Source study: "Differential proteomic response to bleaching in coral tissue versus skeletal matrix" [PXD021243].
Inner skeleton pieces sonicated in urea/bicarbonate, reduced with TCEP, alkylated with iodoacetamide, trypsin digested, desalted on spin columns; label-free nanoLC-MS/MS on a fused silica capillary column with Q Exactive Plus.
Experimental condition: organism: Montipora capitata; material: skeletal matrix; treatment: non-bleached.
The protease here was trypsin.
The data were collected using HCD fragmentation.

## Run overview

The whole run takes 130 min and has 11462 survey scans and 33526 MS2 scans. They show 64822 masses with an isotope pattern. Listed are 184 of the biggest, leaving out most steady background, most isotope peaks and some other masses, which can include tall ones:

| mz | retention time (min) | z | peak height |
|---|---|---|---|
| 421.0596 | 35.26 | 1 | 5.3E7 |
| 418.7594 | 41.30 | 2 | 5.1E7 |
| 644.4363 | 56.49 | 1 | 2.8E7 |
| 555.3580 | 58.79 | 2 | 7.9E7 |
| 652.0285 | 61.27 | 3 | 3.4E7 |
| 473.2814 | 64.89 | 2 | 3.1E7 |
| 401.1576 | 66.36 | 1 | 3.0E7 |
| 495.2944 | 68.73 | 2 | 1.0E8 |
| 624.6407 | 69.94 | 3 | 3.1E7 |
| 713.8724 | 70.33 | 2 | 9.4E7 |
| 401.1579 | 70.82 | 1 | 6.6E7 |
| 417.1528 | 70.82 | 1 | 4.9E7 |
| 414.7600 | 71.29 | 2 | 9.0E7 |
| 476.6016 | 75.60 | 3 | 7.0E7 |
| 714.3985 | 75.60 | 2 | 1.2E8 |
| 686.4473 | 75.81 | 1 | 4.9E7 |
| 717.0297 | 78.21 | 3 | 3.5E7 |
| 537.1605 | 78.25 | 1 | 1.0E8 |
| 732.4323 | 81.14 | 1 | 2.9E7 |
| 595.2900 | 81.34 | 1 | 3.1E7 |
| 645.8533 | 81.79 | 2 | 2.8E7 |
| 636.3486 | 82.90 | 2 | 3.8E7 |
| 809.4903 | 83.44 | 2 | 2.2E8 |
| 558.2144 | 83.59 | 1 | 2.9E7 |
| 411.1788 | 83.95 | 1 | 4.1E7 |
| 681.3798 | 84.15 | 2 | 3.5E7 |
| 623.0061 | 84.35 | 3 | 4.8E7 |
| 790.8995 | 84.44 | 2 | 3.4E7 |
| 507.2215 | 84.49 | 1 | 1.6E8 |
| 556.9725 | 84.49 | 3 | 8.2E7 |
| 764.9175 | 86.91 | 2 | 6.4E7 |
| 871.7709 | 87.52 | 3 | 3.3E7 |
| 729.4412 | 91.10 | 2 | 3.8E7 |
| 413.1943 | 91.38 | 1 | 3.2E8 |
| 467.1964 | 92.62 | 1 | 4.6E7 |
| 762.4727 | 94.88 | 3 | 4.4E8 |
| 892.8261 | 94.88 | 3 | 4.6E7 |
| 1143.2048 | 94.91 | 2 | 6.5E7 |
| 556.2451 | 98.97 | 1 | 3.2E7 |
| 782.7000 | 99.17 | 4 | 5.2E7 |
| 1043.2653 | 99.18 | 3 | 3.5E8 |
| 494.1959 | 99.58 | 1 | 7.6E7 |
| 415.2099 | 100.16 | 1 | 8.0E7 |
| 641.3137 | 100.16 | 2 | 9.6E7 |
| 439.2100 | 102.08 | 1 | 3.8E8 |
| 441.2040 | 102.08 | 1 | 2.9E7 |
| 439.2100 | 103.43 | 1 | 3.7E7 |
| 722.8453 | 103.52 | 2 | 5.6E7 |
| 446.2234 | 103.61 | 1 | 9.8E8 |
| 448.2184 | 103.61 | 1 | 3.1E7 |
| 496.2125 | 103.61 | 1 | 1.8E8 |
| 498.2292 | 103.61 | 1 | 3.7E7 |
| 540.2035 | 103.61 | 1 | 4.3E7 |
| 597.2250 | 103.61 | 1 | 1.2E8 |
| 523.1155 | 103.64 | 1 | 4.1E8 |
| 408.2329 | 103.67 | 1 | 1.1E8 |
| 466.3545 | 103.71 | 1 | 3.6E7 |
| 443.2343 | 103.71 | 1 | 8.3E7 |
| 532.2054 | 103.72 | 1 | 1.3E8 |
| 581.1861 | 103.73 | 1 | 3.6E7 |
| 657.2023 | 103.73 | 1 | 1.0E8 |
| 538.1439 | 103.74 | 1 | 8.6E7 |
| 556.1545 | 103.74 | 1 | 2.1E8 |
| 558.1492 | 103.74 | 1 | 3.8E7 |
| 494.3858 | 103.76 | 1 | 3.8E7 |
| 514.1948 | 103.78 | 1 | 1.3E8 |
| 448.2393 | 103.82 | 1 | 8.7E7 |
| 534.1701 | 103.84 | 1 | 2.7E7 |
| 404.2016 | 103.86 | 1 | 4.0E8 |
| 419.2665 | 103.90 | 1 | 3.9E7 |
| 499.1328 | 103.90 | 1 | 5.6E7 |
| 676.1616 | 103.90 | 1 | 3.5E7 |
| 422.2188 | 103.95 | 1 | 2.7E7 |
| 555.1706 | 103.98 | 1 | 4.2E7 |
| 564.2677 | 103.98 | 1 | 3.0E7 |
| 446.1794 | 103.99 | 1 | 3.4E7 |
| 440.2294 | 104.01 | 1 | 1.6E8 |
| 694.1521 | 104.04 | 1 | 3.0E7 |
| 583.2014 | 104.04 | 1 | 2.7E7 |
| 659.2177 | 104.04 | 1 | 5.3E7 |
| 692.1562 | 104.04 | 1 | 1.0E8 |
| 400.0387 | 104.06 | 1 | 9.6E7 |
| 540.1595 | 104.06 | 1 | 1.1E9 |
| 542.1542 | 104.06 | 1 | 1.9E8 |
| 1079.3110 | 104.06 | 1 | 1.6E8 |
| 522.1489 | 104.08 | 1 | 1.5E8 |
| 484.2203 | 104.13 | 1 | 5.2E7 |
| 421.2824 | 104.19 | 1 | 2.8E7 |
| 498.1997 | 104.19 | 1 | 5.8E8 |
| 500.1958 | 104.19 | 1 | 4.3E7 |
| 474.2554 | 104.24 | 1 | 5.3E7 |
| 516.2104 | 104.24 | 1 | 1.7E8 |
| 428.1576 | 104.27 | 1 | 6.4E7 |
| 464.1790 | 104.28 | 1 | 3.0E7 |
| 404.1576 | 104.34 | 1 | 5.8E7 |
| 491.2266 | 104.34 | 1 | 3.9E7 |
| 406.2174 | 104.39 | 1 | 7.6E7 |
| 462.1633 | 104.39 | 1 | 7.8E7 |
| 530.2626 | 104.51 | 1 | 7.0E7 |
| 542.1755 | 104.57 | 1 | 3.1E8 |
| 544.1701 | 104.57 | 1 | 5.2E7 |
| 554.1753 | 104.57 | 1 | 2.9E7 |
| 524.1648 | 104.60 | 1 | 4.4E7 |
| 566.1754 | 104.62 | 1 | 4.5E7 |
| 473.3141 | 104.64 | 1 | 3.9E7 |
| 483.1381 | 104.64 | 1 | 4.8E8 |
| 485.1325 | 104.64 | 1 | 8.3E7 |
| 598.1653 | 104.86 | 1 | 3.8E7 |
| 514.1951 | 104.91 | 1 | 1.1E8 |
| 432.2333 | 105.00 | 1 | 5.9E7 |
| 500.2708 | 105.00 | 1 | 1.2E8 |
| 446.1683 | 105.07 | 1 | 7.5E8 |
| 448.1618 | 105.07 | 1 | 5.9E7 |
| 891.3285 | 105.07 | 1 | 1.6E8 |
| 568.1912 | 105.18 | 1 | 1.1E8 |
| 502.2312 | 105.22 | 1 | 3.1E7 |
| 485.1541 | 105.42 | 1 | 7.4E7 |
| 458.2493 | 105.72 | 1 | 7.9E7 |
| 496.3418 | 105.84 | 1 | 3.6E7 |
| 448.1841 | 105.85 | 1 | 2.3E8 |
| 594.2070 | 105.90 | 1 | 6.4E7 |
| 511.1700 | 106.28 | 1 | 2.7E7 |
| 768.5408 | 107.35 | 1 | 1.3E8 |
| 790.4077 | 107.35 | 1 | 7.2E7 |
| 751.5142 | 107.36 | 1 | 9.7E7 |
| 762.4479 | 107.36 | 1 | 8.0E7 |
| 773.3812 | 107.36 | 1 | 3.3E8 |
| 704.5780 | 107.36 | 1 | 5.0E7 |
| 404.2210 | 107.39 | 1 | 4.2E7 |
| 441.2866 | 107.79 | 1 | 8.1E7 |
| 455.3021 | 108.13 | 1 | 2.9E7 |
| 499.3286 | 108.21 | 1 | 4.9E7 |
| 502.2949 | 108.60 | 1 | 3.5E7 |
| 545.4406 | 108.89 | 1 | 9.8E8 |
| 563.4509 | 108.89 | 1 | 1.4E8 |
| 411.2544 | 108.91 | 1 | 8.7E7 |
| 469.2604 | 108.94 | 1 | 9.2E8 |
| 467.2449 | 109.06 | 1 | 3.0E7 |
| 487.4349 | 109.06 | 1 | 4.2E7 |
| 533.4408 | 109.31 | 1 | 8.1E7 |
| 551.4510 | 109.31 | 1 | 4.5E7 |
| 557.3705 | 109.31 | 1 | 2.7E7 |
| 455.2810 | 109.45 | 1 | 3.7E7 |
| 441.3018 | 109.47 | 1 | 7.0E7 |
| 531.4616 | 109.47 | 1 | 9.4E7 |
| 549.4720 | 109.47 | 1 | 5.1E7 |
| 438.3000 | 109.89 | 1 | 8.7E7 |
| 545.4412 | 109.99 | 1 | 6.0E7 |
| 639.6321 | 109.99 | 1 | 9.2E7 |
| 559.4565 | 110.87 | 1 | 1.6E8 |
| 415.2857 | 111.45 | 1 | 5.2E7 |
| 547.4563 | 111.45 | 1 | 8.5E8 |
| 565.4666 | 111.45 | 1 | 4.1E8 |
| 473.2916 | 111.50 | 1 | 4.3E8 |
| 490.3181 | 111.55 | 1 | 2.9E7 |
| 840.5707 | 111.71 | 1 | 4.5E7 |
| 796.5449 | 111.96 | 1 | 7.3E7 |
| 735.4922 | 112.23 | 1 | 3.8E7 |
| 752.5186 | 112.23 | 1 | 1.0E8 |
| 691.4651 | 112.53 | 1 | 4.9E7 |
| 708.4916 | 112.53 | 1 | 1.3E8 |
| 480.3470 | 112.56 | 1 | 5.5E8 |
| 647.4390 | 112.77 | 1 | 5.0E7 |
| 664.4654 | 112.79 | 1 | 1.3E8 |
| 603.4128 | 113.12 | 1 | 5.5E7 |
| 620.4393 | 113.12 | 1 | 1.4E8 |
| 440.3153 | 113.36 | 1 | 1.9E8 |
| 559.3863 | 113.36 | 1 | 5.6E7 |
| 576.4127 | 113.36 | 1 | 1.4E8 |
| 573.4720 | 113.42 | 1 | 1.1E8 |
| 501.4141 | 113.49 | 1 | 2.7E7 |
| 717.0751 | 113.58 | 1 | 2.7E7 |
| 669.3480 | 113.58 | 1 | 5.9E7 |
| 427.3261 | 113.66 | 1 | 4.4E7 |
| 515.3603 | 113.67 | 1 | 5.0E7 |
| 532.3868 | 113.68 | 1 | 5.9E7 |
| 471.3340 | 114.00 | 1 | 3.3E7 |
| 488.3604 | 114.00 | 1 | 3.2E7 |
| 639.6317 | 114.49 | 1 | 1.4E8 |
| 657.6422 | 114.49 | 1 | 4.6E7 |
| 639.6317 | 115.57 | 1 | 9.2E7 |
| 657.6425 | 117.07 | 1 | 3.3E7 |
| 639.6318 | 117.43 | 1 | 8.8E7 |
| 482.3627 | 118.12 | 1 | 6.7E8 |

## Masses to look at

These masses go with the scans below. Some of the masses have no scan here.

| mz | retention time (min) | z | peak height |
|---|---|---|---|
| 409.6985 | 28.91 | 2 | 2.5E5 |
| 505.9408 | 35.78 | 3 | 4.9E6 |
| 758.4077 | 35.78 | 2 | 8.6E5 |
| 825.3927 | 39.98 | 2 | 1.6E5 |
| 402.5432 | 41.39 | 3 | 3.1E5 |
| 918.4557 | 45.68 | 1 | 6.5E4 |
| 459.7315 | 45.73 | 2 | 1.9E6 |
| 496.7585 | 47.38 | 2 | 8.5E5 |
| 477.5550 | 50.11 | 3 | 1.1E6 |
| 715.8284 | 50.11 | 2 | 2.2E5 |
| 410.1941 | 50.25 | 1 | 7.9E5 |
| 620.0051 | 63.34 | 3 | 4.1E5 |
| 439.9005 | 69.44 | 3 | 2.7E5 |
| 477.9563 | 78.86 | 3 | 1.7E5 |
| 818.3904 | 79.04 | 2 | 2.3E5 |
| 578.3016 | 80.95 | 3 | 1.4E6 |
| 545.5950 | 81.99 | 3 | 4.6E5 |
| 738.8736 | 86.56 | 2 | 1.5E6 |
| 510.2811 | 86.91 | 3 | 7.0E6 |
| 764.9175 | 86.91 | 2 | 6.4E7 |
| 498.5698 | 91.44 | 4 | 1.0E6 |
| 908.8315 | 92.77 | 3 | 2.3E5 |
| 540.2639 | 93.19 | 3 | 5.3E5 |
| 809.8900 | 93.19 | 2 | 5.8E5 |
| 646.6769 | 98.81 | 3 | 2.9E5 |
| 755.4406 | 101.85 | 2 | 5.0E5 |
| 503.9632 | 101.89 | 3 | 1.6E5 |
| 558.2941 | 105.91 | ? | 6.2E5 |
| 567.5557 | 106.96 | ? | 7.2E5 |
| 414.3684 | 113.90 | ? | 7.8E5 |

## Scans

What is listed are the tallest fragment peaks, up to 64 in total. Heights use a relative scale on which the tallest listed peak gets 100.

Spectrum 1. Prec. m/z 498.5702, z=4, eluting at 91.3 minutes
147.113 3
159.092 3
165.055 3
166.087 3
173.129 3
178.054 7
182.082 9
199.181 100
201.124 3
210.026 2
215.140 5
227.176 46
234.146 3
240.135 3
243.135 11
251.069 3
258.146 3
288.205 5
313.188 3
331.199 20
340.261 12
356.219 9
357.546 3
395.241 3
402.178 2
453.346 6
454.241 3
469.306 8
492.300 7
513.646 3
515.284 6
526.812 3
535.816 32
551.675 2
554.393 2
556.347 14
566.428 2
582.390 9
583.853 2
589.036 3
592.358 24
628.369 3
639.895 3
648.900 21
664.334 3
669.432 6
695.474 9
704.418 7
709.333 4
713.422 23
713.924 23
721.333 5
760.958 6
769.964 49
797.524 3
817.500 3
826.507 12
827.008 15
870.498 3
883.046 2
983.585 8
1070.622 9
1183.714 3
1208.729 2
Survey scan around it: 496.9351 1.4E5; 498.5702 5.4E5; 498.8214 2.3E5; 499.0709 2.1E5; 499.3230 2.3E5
Fragment ions:
m/z 147.113: y1
m/z 234.146: y2
m/z 331.199: y3
m/z 556.347: y5
m/z 669.432: y6
m/z 797.524: y7
m/z 983.585: y9
m/z 492.300: y9²⁺
m/z 1070.622: y10
m/z 535.816: y10²⁺
m/z 357.546: y10³⁺
m/z 1183.714: y11
m/z 592.358: y11²⁺
m/z 395.241: y11³⁺
m/z 648.900: y12²⁺
m/z 713.422: y13²⁺
m/z 769.964: y14²⁺
m/z 513.646: y14³⁺
m/z 826.507: y15²⁺
m/z 883.046: y16²⁺
m/z 589.036: y16³⁺
m/z 227.176: b2
m/z 340.261: b3
m/z 453.346: b4
m/z 566.428: b5
m/z 695.474: b6
m/z 313.188: y3-H2O
m/z 526.812: y10-H2O²⁺
m/z 639.895: y12-H2O²⁺
m/z 704.418: y13-H2O²⁺
m/z 760.958: y14-H2O²⁺
m/z 817.500: y15-H2O²⁺
m/z 199.181: a2
m/z 173.129: internal-LS-CO
m/z 201.124: internal-LS
m/z 215.140: internal-LE-CO
m/z 240.135: internal-EK-H2O
m/z 243.135: internal-LE
m/z 258.146: internal-EK
m/z 356.219: internal-LLE
m/z 469.306: internal-LLLE
m/z 713.924: y13²⁺+i
m/z 827.008: y15²⁺+i
Match: LILLLEILSGEKLPKPSK 0.99

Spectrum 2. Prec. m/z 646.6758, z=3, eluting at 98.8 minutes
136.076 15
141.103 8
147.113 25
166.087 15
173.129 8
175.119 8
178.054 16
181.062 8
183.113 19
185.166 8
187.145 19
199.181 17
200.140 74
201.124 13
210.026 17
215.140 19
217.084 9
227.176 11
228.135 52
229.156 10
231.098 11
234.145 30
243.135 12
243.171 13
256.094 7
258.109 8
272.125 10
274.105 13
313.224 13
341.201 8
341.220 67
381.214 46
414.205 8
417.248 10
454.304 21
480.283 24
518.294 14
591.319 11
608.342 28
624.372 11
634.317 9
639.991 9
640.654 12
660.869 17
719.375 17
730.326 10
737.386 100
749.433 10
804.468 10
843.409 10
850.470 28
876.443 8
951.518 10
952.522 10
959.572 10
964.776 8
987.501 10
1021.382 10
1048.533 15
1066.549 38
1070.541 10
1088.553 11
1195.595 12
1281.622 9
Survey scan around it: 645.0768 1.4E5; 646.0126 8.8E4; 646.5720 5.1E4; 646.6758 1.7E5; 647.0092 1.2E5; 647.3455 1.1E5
Fragment ions:
m/z 147.113: y1
m/z 234.145: y2
m/z 381.214: y3
m/z 480.283: y4
m/z 608.342: y5
m/z 737.386: y6
m/z 850.470: y7
m/z 951.518: y8
m/z 1066.549: y9
m/z 1195.595: y10
m/z 228.135: b2
m/z 341.220: b3
m/z 454.304: b4
m/z 987.501: b9
m/z 1088.553: b10
m/z 591.319: y5-NH3
m/z 719.375: y6-H2O
m/z 1048.533: y9-H2O
m/z 624.372: b6-H2O
m/z 1070.541: b10-H2O
m/z 200.140: a2
m/z 313.224: a3
m/z 173.129: internal-LS-CO
m/z 183.113: internal-LS-H2O
m/z 187.145: internal-TI-CO
m/z 199.181: internal-LL-CO
m/z 201.124: internal-LS
m/z 215.140: internal-TI
m/z 217.084: internal-DT
m/z 227.176: internal-LL
m/z 231.098: internal-TE
m/z 243.135: internal-IE
m/z 258.109: internal-EQ
m/z 952.522: y8+i
Match: NLLLSTTEDTIEQVFSK 0.99

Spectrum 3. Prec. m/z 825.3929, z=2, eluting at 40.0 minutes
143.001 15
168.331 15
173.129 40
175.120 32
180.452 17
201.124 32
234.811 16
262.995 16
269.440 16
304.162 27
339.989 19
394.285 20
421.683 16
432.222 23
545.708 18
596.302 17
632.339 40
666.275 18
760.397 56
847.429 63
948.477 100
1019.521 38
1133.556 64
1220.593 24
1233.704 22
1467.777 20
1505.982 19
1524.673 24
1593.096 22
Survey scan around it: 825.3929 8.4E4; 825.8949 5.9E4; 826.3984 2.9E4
Fragment ions:
m/z 175.120: y1
m/z 304.162: y2
m/z 432.222: y3
m/z 632.339: y5
m/z 760.397: y6
m/z 847.429: y7
m/z 948.477: y8
m/z 1019.521: y9
m/z 1133.556: y10
m/z 1220.593: y11
m/z 201.124: b2
m/z 173.129: a2
Match: SLNDSNATSQSLQER 0.99

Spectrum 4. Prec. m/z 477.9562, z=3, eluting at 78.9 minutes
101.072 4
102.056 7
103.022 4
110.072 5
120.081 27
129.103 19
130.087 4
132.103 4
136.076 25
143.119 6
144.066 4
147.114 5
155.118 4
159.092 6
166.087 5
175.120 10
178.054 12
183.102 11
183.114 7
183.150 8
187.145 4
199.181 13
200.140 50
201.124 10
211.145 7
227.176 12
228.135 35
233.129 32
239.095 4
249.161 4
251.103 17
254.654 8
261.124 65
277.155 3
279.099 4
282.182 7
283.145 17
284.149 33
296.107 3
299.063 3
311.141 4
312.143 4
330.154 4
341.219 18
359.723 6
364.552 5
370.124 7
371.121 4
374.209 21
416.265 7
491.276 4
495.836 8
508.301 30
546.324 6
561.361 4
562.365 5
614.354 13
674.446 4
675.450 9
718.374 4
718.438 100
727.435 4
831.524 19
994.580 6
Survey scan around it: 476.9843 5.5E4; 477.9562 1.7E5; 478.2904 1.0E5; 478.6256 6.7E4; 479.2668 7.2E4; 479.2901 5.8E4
Fragment ions:
m/z 175.120: y1
m/z 508.301: y4
m/z 254.654: y4²⁺
m/z 718.438: y6
m/z 359.723: y6²⁺
m/z 831.524: y7
m/z 416.265: y7²⁺
m/z 994.580: y8
m/z 546.324: y9²⁺
m/z 364.552: y9³⁺
m/z 228.135: b2
m/z 341.219: b3
m/z 491.276: y4-NH3
m/z 200.140: a2
m/z 183.150: internal-LP-CO
m/z 199.181: internal-LL-CO
m/z 211.145: internal-LP
m/z 227.176: internal-LL
m/z 233.129: internal-PY-CO
m/z 249.161: internal-YL-CO
m/z 261.124: internal-PY
m/z 277.155: internal-YL
m/z 374.209: internal-LPY
m/z 110.072: immonium H
m/z 136.076: immonium Y
Match: NLLPYLPIPHVR 0.99

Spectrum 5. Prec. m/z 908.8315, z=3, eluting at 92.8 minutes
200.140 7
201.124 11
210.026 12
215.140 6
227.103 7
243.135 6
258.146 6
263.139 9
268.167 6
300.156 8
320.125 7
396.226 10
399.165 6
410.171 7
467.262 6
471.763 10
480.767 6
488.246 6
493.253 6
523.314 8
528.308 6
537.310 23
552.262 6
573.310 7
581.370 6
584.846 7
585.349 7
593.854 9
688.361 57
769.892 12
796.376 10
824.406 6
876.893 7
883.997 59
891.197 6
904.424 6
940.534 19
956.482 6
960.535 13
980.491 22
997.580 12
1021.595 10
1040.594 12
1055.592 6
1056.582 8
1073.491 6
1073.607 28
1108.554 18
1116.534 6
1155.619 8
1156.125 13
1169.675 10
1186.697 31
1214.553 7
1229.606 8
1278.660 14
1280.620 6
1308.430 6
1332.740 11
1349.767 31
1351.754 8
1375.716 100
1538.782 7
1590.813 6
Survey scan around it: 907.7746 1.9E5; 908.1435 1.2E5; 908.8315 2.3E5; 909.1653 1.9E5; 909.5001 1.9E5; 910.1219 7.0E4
Fragment ions:
m/z 796.376: y6
m/z 980.491: y8
m/z 1108.554: y9
m/z 1278.660: y11
m/z 1375.716: y12
m/z 688.361: y12²⁺
m/z 1538.782: y13
m/z 769.892: y13²⁺
m/z 493.253: b4
m/z 960.535: b9
m/z 480.767: b9²⁺
m/z 1073.607: b10
m/z 537.310: b10²⁺
m/z 1186.697: b11
m/z 593.854: b11²⁺
m/z 1349.767: b12
m/z 471.763: b9-H2O²⁺
m/z 1055.592: b10-H2O
m/z 1056.582: b10-NH3
m/z 528.308: b10-H2O²⁺
m/z 1169.675: b11-NH3
m/z 584.846: b11-H2O²⁺
m/z 1332.740: b12-NH3
m/z 200.140: a2
m/z 201.124: internal-LS
m/z 258.146: internal-LSG
m/z 268.167: internal-PGL
m/z 300.156: internal-ALD
m/z 396.226: internal-PGLQ
m/z 467.262: internal-PGLQA
m/z 581.370: internal-PLLSGL
m/z 585.349: b11-H2O²⁺+i
Match: QVQHPLLSGLLYPGLQALDEEYLK 0.90

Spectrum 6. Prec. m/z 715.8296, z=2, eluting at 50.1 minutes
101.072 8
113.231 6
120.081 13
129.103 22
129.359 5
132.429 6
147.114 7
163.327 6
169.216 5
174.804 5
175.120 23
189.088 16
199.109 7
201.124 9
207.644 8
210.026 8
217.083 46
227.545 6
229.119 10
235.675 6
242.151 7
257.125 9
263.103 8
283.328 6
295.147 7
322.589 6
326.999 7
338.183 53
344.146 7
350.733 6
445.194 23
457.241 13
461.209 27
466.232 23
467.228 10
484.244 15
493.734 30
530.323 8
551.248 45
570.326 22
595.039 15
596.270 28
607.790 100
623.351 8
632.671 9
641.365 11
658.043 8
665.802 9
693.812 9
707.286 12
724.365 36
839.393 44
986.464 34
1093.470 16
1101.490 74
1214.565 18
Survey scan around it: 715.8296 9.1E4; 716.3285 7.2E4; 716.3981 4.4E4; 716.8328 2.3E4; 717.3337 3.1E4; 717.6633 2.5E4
Fragment ions:
m/z 175.120: y1
m/z 338.183: y2
m/z 467.228: y3
m/z 596.270: y4
m/z 724.365: y5
m/z 839.393: y6
m/z 986.464: y7
m/z 493.734: y7²⁺
m/z 1101.490: y8
m/z 551.248: y8²⁺
m/z 1214.565: y9
m/z 607.790: y9²⁺
m/z 217.083: b2
m/z 445.194: b4
m/z 707.286: b6
m/z 1093.470: b9
m/z 189.088: a2
m/z 201.124: internal-DI-CO
m/z 229.119: internal-DI
m/z 263.103: internal-DF
m/z 344.146: internal-DID
m/z 120.081: immonium F
Match: TDIDFDKEEYR 0.99

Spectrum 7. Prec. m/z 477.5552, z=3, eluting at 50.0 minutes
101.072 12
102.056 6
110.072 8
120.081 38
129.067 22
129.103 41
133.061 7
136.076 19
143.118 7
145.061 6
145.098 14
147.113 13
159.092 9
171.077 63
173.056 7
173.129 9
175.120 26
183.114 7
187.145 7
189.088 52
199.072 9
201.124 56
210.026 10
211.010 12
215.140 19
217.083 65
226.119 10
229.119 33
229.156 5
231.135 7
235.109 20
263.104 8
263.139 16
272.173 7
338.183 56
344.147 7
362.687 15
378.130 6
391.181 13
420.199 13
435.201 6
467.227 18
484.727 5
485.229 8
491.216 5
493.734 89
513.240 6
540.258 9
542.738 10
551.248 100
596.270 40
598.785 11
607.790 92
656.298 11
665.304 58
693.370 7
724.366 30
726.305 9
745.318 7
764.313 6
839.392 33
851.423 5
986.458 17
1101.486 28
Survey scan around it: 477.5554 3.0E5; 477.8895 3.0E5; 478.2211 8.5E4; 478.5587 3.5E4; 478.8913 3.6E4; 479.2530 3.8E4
Same neutral mass as scan 6, at another charge and at about the same time. The peaks in common include that scan's y4, y5, y6, y7, y7²⁺, y8, y8²⁺ and y9²⁺.
Fragment ions:
m/z 175.120: y1
m/z 338.183: y2
m/z 467.227: y3
m/z 596.270: y4
m/z 724.366: y5
m/z 362.687: y5²⁺
m/z 839.392: y6
m/z 420.199: y6²⁺
m/z 986.458: y7
m/z 493.734: y7²⁺
m/z 1101.486: y8
m/z 551.248: y8²⁺
m/z 607.790: y9²⁺
m/z 665.304: y10²⁺
m/z 217.083: b2
m/z 484.727: y7-H2O²⁺
m/z 542.738: y8-NH3²⁺
m/z 598.785: y9-H2O²⁺
m/z 656.298: y10-H2O²⁺
m/z 199.072: b2-H2O
m/z 189.088: a2
m/z 201.124: internal-DI-CO
m/z 229.119: internal-DI
m/z 235.109: internal-DF-CO
m/z 263.104: internal-DF
m/z 344.147: internal-DID
m/z 378.130: internal-DFD
m/z 491.216: internal-DIDF
m/z 102.056: immonium E
m/z 120.081: immonium F
m/z 136.076: immonium Y
Match: TDIDFDKEEYR 0.99

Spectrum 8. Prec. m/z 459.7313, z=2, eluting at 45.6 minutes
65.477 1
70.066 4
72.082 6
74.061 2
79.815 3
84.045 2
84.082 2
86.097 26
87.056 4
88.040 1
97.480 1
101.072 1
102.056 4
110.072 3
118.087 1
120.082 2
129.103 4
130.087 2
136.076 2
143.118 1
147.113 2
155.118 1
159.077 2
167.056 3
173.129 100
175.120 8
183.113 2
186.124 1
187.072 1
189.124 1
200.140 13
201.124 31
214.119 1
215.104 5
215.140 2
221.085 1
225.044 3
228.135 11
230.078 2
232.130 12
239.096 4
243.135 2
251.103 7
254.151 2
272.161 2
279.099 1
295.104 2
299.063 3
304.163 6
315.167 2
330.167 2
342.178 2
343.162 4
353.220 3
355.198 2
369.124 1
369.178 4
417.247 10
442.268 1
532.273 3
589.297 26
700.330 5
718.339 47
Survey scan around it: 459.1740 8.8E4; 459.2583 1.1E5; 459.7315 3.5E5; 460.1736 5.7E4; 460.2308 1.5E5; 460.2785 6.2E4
Fragment ions:
m/z 175.120: y1
m/z 304.163: y2
m/z 417.247: y3
m/z 532.273: y4
m/z 589.297: y5
m/z 718.339: y6
m/z 201.124: b2
m/z 330.167: b3
m/z 700.330: y6-H2O
m/z 183.113: b2-H2O
m/z 369.178: b4-H2O
m/z 173.129: a2
m/z 159.077: internal-EG-CO
m/z 187.072: internal-EG
m/z 215.140: internal-LE-CO
m/z 243.135: internal-LE
m/z 84.045: immonium E-H2O
m/z 86.097: immonium L/I
m/z 88.040: immonium D
m/z 102.056: immonium E
Match: SLEGDIER 0.99

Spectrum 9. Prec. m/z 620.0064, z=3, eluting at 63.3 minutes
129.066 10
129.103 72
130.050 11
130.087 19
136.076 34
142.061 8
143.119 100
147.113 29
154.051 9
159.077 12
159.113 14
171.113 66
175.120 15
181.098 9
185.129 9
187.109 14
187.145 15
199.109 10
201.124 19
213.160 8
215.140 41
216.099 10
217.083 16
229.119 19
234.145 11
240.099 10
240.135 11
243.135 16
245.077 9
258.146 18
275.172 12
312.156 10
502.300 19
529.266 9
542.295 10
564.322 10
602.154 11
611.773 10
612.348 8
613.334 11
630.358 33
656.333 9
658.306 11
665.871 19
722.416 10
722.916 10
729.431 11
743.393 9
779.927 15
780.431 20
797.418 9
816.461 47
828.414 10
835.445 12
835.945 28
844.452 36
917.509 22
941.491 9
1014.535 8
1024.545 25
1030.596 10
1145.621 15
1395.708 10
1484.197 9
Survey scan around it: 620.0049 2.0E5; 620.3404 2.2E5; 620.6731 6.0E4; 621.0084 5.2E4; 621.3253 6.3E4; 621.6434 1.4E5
Fragment ions:
m/z 147.113: y1
m/z 275.172: y2
m/z 502.300: y4
m/z 630.358: y5
m/z 729.431: y6
m/z 816.461: y7
m/z 917.509: y8
m/z 1030.596: y9
m/z 1145.621: y10
m/z 665.871: y12²⁺
m/z 185.129: b2
m/z 828.414: b8
m/z 941.491: b9
m/z 129.103: y1-H2O
m/z 130.087: y1-NH3
m/z 258.146: y2-NH3
m/z 613.334: y5-NH3
m/z 1024.545: b10-H2O
Match: ALEDVGKDLTSVQNLQK 0.99

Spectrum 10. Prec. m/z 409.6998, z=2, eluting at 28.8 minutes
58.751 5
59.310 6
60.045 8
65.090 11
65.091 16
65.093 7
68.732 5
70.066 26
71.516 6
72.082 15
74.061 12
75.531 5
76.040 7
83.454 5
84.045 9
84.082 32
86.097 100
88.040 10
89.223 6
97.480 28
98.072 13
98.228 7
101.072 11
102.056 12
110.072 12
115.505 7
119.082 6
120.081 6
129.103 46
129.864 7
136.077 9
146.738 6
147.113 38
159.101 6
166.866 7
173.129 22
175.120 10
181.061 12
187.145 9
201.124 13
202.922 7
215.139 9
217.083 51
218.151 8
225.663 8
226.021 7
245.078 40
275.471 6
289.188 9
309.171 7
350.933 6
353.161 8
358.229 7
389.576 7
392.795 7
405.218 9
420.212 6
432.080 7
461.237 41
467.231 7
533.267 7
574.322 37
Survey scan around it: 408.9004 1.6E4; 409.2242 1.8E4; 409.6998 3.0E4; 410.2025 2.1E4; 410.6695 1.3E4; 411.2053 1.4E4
Fragment ions:
m/z 147.113: y1
m/z 218.151: y2
m/z 289.188: y3
m/z 461.237: y5
m/z 574.322: y6
m/z 245.078: b2
m/z 129.103: y1-H2O
m/z 201.124: y2-NH3
m/z 88.040: a1
m/z 217.083: a2
m/z 84.045: immonium E-H2O
m/z 84.082: immonium K-NH3
m/z 86.097: immonium L/I
m/z 102.056: immonium E
Match: DEIGDAAK 0.98

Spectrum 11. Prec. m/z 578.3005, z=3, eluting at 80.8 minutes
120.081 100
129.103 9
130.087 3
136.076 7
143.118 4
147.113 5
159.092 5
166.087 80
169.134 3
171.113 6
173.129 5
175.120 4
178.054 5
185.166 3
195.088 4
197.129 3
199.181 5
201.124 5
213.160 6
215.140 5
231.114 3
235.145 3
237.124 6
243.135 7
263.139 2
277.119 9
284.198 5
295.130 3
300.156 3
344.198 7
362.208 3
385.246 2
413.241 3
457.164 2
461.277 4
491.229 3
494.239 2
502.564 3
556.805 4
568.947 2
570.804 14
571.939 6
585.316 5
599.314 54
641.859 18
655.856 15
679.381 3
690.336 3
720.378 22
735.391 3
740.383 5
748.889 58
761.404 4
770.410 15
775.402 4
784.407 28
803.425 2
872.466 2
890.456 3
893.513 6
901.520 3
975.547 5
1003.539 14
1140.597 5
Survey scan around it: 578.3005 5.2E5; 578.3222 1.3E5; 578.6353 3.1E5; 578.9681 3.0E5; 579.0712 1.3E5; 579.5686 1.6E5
Fragment ions:
m/z 166.087: y1
m/z 237.124: y2
m/z 690.336: b5
m/z 803.425: b6
m/z 890.456: b7
m/z 1003.539: b8
m/z 1140.597: b9
m/z 570.804: b9²⁺
m/z 599.314: b10²⁺
m/z 655.856: b11²⁺
m/z 720.378: b12²⁺
m/z 748.889: b13²⁺
m/z 784.407: b14²⁺
m/z 775.402: b14-H2O²⁺
m/z 975.547: a8
m/z 143.118: internal-GI-CO
m/z 171.113: internal-GI
m/z 173.129: internal-SL-CO
m/z 195.088: internal-HG
m/z 201.124: internal-SL
m/z 215.140: internal-IE-CO
m/z 243.135: internal-IE
m/z 300.156: internal-GIE
m/z 120.081: immonium F
m/z 136.076: immonium Y
m/z 159.092: immonium W
Match: WRYPSLSIHGIEGAF 0.75 / WRYPSLSLHGIEGAF 0.25

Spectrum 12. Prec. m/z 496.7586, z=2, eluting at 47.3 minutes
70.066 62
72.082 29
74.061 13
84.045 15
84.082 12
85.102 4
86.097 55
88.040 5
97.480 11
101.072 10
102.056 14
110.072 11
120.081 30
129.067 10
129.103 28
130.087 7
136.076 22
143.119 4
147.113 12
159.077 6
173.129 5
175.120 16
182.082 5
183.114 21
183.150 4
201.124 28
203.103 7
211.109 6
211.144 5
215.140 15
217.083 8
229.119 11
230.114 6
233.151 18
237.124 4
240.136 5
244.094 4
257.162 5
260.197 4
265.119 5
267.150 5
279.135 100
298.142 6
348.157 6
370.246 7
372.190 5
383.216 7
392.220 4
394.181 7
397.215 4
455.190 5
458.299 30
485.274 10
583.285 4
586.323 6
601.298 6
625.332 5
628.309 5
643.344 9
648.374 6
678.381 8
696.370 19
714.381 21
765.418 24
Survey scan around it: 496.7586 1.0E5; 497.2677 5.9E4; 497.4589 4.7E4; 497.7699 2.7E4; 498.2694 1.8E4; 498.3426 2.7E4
Fragment ions:
m/z 182.082: y1
m/z 279.135: y2
m/z 392.220: y3
m/z 648.374: y5
m/z 129.067: b2
m/z 230.114: b3
m/z 601.298: b6
m/z 714.381: b7
m/z 455.190: b5-H2O
m/z 583.285: b6-H2O
m/z 696.370: b7-H2O
m/z 397.215: b8-H2O²⁺
m/z 101.072: a2
m/z 370.246: internal-QKL
m/z 372.190: internal-DQK
m/z 485.274: internal-DQKL
m/z 70.066: immonium P
m/z 74.061: immonium T
m/z 84.045: immonium Q-NH3
m/z 84.082: immonium K-NH3
m/z 86.097: immonium L/I
m/z 88.040: immonium D
m/z 136.076: immonium Y
Match: AGTDQKLPY 0.99

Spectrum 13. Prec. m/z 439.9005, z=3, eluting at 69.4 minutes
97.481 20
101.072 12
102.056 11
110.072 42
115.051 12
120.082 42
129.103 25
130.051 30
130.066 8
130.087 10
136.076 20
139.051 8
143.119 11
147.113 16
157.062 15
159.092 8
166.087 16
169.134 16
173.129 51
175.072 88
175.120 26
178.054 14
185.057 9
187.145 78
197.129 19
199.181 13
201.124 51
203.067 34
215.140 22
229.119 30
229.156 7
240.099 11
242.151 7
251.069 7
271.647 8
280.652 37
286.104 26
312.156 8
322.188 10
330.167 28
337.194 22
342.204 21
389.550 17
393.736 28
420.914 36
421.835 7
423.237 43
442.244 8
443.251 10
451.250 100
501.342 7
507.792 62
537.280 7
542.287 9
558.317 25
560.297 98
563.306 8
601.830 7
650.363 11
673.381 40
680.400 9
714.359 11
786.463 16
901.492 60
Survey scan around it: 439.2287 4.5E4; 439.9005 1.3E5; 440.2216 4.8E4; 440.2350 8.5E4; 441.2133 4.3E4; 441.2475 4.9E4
Fragment ions:
m/z 175.120: y1
m/z 322.188: y2
m/z 423.237: y3
m/z 560.297: y4
m/z 280.652: y4²⁺
m/z 673.381: y5
m/z 337.194: y5²⁺
m/z 786.463: y6
m/z 393.736: y6²⁺
m/z 901.492: y7
m/z 451.250: y7²⁺
m/z 507.792: y8²⁺
m/z 558.317: y9²⁺
m/z 601.830: y10²⁺
m/z 203.067: b2
m/z 542.287: y4-H2O
m/z 271.647: y4-H2O²⁺
m/z 442.244: y7-H2O²⁺
m/z 185.057: b2-H2O
m/z 286.104: b3-H2O
m/z 175.072: a2
m/z 187.145: internal-TI-CO
m/z 197.129: internal-TI-H2O
m/z 201.124: internal-IN(deam)-CO
m/z 215.140: internal-TI
m/z 229.119: internal-IN(deam)
m/z 312.156: internal-TIN(deam)-H2O
m/z 330.167: internal-TIN(deam)
m/z 342.204: internal-IN(deam)L
m/z 443.251: internal-TIN(deam)L
m/z 110.072: immonium H
m/z 120.082: immonium F
Match: DSTIN(deam)LIHTFR 0.99

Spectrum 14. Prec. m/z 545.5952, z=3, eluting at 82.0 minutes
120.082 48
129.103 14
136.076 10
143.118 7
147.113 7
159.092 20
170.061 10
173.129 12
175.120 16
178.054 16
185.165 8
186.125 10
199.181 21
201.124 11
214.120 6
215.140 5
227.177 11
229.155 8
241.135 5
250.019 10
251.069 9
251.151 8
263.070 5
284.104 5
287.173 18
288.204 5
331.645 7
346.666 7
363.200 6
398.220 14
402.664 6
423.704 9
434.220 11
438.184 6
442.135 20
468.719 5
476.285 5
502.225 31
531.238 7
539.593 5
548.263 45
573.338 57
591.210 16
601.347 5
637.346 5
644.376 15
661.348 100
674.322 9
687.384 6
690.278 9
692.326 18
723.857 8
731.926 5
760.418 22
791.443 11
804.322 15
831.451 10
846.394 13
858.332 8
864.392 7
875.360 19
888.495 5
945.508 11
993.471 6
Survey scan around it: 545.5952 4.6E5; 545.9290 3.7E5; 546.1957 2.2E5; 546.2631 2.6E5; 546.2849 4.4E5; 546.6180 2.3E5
Fragment ions:
m/z 175.120: y1
m/z 434.220: y3
m/z 548.263: y4
m/z 661.348: y5
m/z 760.418: y6
m/z 831.451: y7
m/z 214.120: b2
m/z 591.210: b5
m/z 690.278: b6
m/z 804.322: b7
m/z 875.360: b8
m/z 531.238: y4-NH3
m/z 858.332: b8-NH3
m/z 186.125: a2
m/z 539.593: parent-H2O³⁺
Match: NVM(ox)DDVNAVLNQMR 0.99

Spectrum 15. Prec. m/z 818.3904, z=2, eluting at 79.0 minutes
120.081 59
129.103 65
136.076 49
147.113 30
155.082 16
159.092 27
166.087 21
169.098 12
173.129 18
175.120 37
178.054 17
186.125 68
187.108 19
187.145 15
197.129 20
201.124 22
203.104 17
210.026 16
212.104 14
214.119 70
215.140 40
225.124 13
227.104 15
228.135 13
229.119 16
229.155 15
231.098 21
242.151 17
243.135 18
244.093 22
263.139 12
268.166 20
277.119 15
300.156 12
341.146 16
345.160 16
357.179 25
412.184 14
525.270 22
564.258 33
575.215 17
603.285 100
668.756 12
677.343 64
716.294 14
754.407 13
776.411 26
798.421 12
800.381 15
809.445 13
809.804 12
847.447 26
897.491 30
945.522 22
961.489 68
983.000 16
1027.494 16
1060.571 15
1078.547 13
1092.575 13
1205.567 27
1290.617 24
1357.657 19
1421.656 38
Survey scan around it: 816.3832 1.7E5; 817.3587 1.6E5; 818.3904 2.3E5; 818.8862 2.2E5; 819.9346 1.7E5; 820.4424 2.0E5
Fragment ions:
m/z 175.120: y1
m/z 564.258: y4
m/z 677.343: y5
m/z 776.411: y6
m/z 847.447: y7
m/z 961.489: y8
m/z 1290.617: y11
m/z 1421.656: y12
m/z 214.119: b2
m/z 345.160: b3
m/z 575.215: b5
m/z 897.491: y8-CH4SO
m/z 1357.657: y12-CH4SO
m/z 186.125: a2
Match: NVMDDVNAVLNQM(ox)R selected as M+1 0.99

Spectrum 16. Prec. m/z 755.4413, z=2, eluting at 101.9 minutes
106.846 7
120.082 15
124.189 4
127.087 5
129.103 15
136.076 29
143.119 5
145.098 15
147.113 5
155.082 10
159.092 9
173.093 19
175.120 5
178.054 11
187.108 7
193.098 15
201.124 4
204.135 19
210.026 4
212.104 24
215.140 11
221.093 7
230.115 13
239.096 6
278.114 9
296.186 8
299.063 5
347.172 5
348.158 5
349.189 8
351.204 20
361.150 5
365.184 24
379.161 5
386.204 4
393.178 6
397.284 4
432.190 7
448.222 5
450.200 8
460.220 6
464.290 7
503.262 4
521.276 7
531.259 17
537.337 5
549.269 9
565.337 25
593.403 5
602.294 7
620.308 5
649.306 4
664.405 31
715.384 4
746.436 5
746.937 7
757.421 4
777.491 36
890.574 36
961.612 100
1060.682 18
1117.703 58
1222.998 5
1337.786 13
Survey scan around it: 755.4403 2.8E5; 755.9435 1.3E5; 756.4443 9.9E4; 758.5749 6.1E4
Fragment ions:
m/z 147.113: y1
m/z 204.135: y2
m/z 351.204: y3
m/z 464.290: y4
m/z 565.337: y5
m/z 664.405: y6
m/z 777.491: y7
m/z 890.574: y8
m/z 961.612: y9
m/z 1060.682: y10
m/z 1117.703: y11
m/z 1337.786: y13
m/z 173.093: b2
m/z 230.115: b3
m/z 393.178: b4
m/z 450.200: b5
m/z 549.269: b6
m/z 620.308: b7
m/z 129.103: y1-H2O
m/z 187.108: y2-NH3
m/z 155.082: b2-H2O
m/z 212.104: b3-H2O
m/z 432.190: b5-H2O
m/z 531.259: b6-H2O
m/z 602.294: b7-H2O
m/z 715.384: b8-H2O
m/z 145.098: a2
m/z 365.184: a4
m/z 521.276: a6
m/z 746.436: parent-H2O²⁺
m/z 193.098: internal-GY-CO
m/z 201.124: internal-VT
m/z 215.140: internal-TL
m/z 221.093: internal-GY
m/z 278.114: internal-GYG
m/z 379.161: internal-TGYG
m/z 397.284: internal-VALL
m/z 120.082: immonium F
m/z 136.076: immonium Y
m/z 746.937: parent-H2O²⁺+i
Match: ATGYGVALLVTLFGK 0.99

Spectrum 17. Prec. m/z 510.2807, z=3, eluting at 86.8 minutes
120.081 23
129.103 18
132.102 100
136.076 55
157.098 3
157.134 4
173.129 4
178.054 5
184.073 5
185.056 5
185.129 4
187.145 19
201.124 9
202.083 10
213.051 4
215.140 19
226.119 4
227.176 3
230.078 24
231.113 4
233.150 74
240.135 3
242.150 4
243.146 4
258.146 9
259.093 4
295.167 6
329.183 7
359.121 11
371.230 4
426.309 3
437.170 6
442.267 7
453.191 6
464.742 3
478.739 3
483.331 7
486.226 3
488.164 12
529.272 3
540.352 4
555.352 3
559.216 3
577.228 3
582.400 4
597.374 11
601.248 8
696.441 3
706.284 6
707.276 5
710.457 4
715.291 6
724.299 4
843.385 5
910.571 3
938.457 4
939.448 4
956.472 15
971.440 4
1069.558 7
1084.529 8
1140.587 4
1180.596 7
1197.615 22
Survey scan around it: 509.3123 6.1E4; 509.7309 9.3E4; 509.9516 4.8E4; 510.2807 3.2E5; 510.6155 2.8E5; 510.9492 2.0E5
Fragment ions:
m/z 132.102: y1
m/z 233.150: y2
m/z 230.078: b2
m/z 359.121: b3
m/z 488.164: b4
m/z 601.248: b5
m/z 715.291: b6
m/z 843.385: b7
m/z 956.472: b8
m/z 478.739: b8²⁺
m/z 1069.558: b9
m/z 1140.587: b10
m/z 1197.615: b11
m/z 215.140: y2-H2O
m/z 371.230: y4-H2O
m/z 442.267: y5-H2O
m/z 555.352: y6-H2O
m/z 910.571: y9-H2O
m/z 213.051: b2-NH3
m/z 938.457: b8-H2O
m/z 939.448: b8-NH3
m/z 1180.596: b11-NH3
m/z 202.083: a2
m/z 129.103: internal-GV-CO
m/z 157.098: internal-GV
m/z 157.134: internal-LA-CO
m/z 173.129: internal-VT-CO
m/z 185.129: internal-LA
m/z 201.124: internal-VT
m/z 227.176: internal-LL
m/z 240.135: internal-GVT-H2O
m/z 242.150: internal-LAG
m/z 243.146: internal-NK
m/z 258.146: internal-GVT
m/z 259.093: internal-EE
m/z 329.183: internal-AGVT
m/z 426.309: internal-KLLA
Match: NDEELNKLLAGVTI 0.99

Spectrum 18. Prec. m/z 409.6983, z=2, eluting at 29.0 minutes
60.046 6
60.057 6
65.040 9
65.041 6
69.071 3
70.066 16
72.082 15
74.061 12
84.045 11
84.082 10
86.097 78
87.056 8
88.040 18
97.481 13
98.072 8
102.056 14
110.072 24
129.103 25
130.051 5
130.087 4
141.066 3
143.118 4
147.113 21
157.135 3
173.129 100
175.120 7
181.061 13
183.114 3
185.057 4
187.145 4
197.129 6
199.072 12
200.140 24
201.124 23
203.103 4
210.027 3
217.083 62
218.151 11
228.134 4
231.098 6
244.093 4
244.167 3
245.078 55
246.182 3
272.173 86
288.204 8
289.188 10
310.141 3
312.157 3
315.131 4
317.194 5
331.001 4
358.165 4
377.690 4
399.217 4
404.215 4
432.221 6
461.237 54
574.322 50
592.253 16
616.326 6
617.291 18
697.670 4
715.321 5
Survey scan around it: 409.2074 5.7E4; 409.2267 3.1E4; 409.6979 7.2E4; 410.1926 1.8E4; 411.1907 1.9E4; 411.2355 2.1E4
The same precursor as scan 10 and at about the same time. Shared peaks include scan 10's b2, y1, y2, y3, y5 and y6.
Fragment ions:
m/z 147.113: y1
m/z 218.151: y2
m/z 289.188: y3
m/z 404.215: y4
m/z 461.237: y5
m/z 574.322: y6
m/z 245.078: b2
m/z 358.165: b3
m/z 129.103: y1-H2O
m/z 130.087: y1-NH3
m/z 200.140: y2-H2O
m/z 201.124: y2-NH3
m/z 88.040: a1
m/z 217.083: a2
m/z 244.093: internal-GDA
m/z 315.131: internal-GDAA
m/z 84.045: immonium E-H2O
m/z 84.082: immonium K-NH3
m/z 86.097: immonium L/I
m/z 102.056: immonium E
Match: DEIGDAAK 0.99

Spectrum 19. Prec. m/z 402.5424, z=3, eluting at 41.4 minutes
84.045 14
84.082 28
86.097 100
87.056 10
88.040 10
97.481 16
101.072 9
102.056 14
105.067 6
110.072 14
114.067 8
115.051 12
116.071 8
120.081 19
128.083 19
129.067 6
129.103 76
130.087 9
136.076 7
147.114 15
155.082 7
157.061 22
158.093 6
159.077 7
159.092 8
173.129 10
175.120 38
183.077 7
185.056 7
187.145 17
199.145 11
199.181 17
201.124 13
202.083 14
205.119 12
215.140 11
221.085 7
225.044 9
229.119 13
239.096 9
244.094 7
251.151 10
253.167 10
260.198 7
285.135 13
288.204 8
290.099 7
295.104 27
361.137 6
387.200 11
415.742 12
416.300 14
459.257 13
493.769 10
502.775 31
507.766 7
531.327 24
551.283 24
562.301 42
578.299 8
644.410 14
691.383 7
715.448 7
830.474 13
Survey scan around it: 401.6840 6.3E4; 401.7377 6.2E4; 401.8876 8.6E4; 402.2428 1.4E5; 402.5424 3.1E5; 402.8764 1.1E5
Fragment ions:
m/z 175.120: y1
m/z 288.204: y2
m/z 416.300: y3
m/z 531.327: y4
m/z 644.410: y5
m/z 715.448: y6
m/z 830.474: y7
m/z 415.742: y7²⁺
m/z 459.257: y8²⁺
m/z 502.775: y9²⁺
m/z 202.083: b2
m/z 158.093: y1-NH3
m/z 493.769: y9-H2O²⁺
m/z 551.283: y10-NH3²⁺
m/z 185.056: b2-NH3
m/z 290.099: internal-SSD
m/z 361.137: internal-SSDA
m/z 84.082: immonium K-NH3
m/z 86.097: immonium L/I
m/z 87.056: immonium N
m/z 88.040: immonium D
Match: SNSSDALDKIR 0.99

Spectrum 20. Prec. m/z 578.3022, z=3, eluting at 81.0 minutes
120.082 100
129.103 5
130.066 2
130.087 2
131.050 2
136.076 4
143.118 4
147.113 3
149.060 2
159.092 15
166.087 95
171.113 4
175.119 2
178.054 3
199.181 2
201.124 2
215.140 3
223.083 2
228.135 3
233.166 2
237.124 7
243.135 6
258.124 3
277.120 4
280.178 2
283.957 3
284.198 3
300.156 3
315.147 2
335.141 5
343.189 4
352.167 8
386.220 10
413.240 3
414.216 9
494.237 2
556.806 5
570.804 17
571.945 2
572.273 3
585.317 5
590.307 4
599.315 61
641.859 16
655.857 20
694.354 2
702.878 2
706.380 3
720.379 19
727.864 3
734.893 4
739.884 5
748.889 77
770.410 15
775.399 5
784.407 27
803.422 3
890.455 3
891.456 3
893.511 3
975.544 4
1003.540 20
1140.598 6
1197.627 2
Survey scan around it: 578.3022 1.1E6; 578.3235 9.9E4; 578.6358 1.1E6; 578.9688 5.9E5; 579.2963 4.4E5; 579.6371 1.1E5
Fragment ions:
m/z 166.087: y1
m/z 237.124: y2
m/z 343.189: b2
m/z 803.422: b6
m/z 890.455: b7
m/z 1003.540: b8
m/z 1140.598: b9
m/z 570.804: b9²⁺
m/z 1197.627: b10
m/z 599.315: b10²⁺
m/z 655.857: b11²⁺
m/z 720.379: b12²⁺
m/z 748.889: b13²⁺
m/z 784.407: b14²⁺
m/z 590.307: b10-H2O²⁺
m/z 739.884: b13-H2O²⁺
m/z 775.399: b14-H2O²⁺
m/z 975.544: a8
m/z 143.118: internal-GI-CO
m/z 171.113: internal-GI
m/z 201.124: internal-SL
m/z 215.140: internal-IE-CO
m/z 243.135: internal-IE
m/z 300.156: internal-GIE
m/z 120.082: immonium F
m/z 136.076: immonium Y
m/z 159.092: immonium W
m/z 891.456: b7+i
Match: WRYPSLSIHGIEGAF 0.75 / WRYPSLSLHGIEGAF 0.25

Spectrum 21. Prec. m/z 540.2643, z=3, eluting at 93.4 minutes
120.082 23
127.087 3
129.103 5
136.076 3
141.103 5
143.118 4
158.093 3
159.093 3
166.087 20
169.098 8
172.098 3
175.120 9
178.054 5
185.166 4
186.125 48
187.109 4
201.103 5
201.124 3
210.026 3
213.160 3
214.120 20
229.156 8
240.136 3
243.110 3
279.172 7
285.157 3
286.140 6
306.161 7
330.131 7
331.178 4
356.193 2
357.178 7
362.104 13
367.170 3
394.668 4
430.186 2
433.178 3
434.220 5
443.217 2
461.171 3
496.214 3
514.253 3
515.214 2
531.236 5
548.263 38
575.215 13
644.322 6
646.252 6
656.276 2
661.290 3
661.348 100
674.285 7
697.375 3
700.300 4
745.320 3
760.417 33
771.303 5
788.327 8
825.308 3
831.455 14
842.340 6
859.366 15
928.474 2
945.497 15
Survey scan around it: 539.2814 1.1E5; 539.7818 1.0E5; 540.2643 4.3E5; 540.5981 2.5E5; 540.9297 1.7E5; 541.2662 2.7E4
Against scan 14, this peptide measures about 15.99 Da lighter. Shared peaks include scan 14's b2, y1, y3, y4, y5, y6 and y7. Shifted by that mass: scan 14's b5 to 575.215, b6 to 674.285, b7 to 788.327, b8 to 859.366.
Fragment ions:
m/z 175.120: y1
m/z 306.161: y2
m/z 434.220: y3
m/z 548.263: y4
m/z 661.348: y5
m/z 331.178: y5²⁺
m/z 760.417: y6
m/z 831.455: y7
m/z 945.497: y8
m/z 214.120: b2
m/z 575.215: b5
m/z 674.285: b6
m/z 788.327: b7
m/z 859.366: b8
m/z 158.093: y1-NH3
m/z 531.236: y4-NH3
m/z 644.322: y5-NH3
m/z 928.474: y8-NH3
m/z 656.276: b6-H2O
m/z 771.303: b7-NH3
m/z 842.340: b8-NH3
m/z 186.125: a2
m/z 185.166: internal-VL-CO
m/z 213.160: internal-VL
m/z 243.110: internal-NQ
m/z 285.157: internal-VNA
m/z 330.131: internal-DDV
m/z 356.193: internal-LNQ
m/z 362.104: internal-MDD
m/z 461.171: internal-VMDD
Match: NVMDDVNAVLNQMR 0.99

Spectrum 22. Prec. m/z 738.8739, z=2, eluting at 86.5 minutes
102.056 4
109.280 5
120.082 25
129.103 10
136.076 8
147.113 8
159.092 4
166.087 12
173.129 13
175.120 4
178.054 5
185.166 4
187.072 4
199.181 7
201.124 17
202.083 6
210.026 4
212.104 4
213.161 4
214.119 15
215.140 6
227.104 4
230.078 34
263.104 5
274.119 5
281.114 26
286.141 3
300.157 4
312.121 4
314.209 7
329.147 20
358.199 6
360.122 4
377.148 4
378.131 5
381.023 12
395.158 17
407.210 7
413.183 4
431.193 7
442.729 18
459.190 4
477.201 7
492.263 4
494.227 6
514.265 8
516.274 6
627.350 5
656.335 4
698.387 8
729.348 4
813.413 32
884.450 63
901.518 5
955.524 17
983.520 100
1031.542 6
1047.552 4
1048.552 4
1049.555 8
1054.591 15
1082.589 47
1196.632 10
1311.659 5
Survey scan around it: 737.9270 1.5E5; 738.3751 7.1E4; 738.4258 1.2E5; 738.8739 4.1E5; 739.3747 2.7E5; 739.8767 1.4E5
Fragment ions:
m/z 166.087: y1
m/z 281.114: y2
m/z 395.158: y3
m/z 494.227: y4
m/z 514.265: b4
m/z 627.350: b5
m/z 698.387: b6
m/z 813.413: b7
m/z 407.210: b7²⁺
m/z 884.450: b8
m/z 442.729: b8²⁺
m/z 983.520: b9
m/z 492.263: b9²⁺
m/z 1082.589: b10
m/z 1196.632: b11
m/z 1311.659: b12
m/z 656.335: b12²⁺
m/z 263.104: y2-H2O
m/z 377.148: y3-H2O
m/z 378.131: y3-NH3
m/z 477.201: y4-NH3
m/z 955.524: a9
m/z 1054.591: a10
m/z 187.072: internal-AD
m/z 202.083: internal-ND-CO
m/z 214.119: internal-VN
m/z 230.078: internal-ND
m/z 286.141: internal-DAV
m/z 300.157: internal-DLA
m/z 329.147: internal-VND
m/z 102.056: immonium E
m/z 120.082: immonium F
Match: RLEDLADAVVNDF 0.99

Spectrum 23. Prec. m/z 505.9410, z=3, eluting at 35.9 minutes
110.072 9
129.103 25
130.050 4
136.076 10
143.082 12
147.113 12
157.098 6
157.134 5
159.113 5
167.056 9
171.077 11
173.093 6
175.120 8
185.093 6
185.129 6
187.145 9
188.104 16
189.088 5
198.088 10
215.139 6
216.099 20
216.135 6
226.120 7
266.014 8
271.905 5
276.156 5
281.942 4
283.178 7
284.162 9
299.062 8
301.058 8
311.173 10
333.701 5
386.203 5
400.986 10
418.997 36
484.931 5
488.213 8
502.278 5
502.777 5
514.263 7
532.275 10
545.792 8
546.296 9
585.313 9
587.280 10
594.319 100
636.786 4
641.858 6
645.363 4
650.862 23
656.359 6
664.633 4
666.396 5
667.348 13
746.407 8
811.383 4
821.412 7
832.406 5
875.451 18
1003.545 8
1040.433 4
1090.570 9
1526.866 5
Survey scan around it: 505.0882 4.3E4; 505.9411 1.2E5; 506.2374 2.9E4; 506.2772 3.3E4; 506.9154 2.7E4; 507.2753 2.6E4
Fragment ions:
m/z 147.113: y1
m/z 276.156: y2
m/z 532.275: y4
m/z 645.363: y5
m/z 746.407: y6
m/z 875.451: y7
m/z 1003.545: y8
m/z 502.278: y8²⁺
m/z 1090.570: y9
m/z 545.792: y9²⁺
m/z 594.319: y10²⁺
m/z 650.862: y11²⁺
m/z 216.099: b2
m/z 129.103: y1-H2O
m/z 386.203: y3-H2O
m/z 514.263: y4-H2O
m/z 585.313: y10-H2O²⁺
m/z 641.858: y11-H2O²⁺
m/z 198.088: b2-H2O
m/z 311.173: b3-H2O
m/z 188.104: a2
m/z 157.098: internal-PS-CO
m/z 185.093: internal-PS
m/z 187.145: internal-TL-CO
m/z 215.139: internal-TL
m/z 216.135: internal-SK
m/z 656.359: internal-PSKETI
m/z 502.777: y8²⁺+i
m/z 546.296: y9²⁺+i
Match: NTLPSKETIQQEK 0.99

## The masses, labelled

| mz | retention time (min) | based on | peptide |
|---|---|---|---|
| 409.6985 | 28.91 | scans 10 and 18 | DEIGDAAK |
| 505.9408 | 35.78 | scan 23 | NTLPSKETIQQEK |
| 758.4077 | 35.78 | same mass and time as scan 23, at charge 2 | NTLPSKETIQQEK |
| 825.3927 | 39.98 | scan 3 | SLNDSNATSQSLQER |
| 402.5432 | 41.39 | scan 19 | SNSSDALDKIR |
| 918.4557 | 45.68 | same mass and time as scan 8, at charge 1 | SLEGDIER |
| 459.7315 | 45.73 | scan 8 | SLEGDIER |
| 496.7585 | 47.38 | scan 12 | AGTDQKLPY |
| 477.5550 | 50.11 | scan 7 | TDIDFDKEEYR |
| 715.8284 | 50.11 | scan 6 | TDIDFDKEEYR |
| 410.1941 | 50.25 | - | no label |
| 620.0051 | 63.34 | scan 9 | ALEDVGKDLTSVQNLQK |
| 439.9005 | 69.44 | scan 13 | DSTIN(deam)LIHTFR |
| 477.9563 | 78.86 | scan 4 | NLLPYLPIPHVR |
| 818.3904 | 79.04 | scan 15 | NVMDDVNAVLNQM(ox)R selected as M+1 |
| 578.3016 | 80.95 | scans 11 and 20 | WRYPSLSIHGIEGAF (I or L uncertain) |
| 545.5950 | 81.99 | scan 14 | NVM(ox)DDVNAVLNQMR |
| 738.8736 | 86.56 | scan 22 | RLEDLADAVVNDF |
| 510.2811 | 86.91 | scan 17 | NDEELNKLLAGVTI |
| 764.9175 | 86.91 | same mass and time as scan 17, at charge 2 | NDEELNKLLAGVTI |
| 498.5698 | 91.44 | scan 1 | LILLLEILSGEKLPKPSK |
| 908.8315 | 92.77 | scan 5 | QVQHPLLSGLLYPGLQALDEEYLK |
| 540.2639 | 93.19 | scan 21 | NVMDDVNAVLNQMR |
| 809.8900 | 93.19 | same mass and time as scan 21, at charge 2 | NVMDDVNAVLNQMR |
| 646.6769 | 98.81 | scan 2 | NLLLSTTEDTIEQVFSK |
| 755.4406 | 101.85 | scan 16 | ATGYGVALLVTLFGK |
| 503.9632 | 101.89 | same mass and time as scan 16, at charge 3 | ATGYGVALLVTLFGK |
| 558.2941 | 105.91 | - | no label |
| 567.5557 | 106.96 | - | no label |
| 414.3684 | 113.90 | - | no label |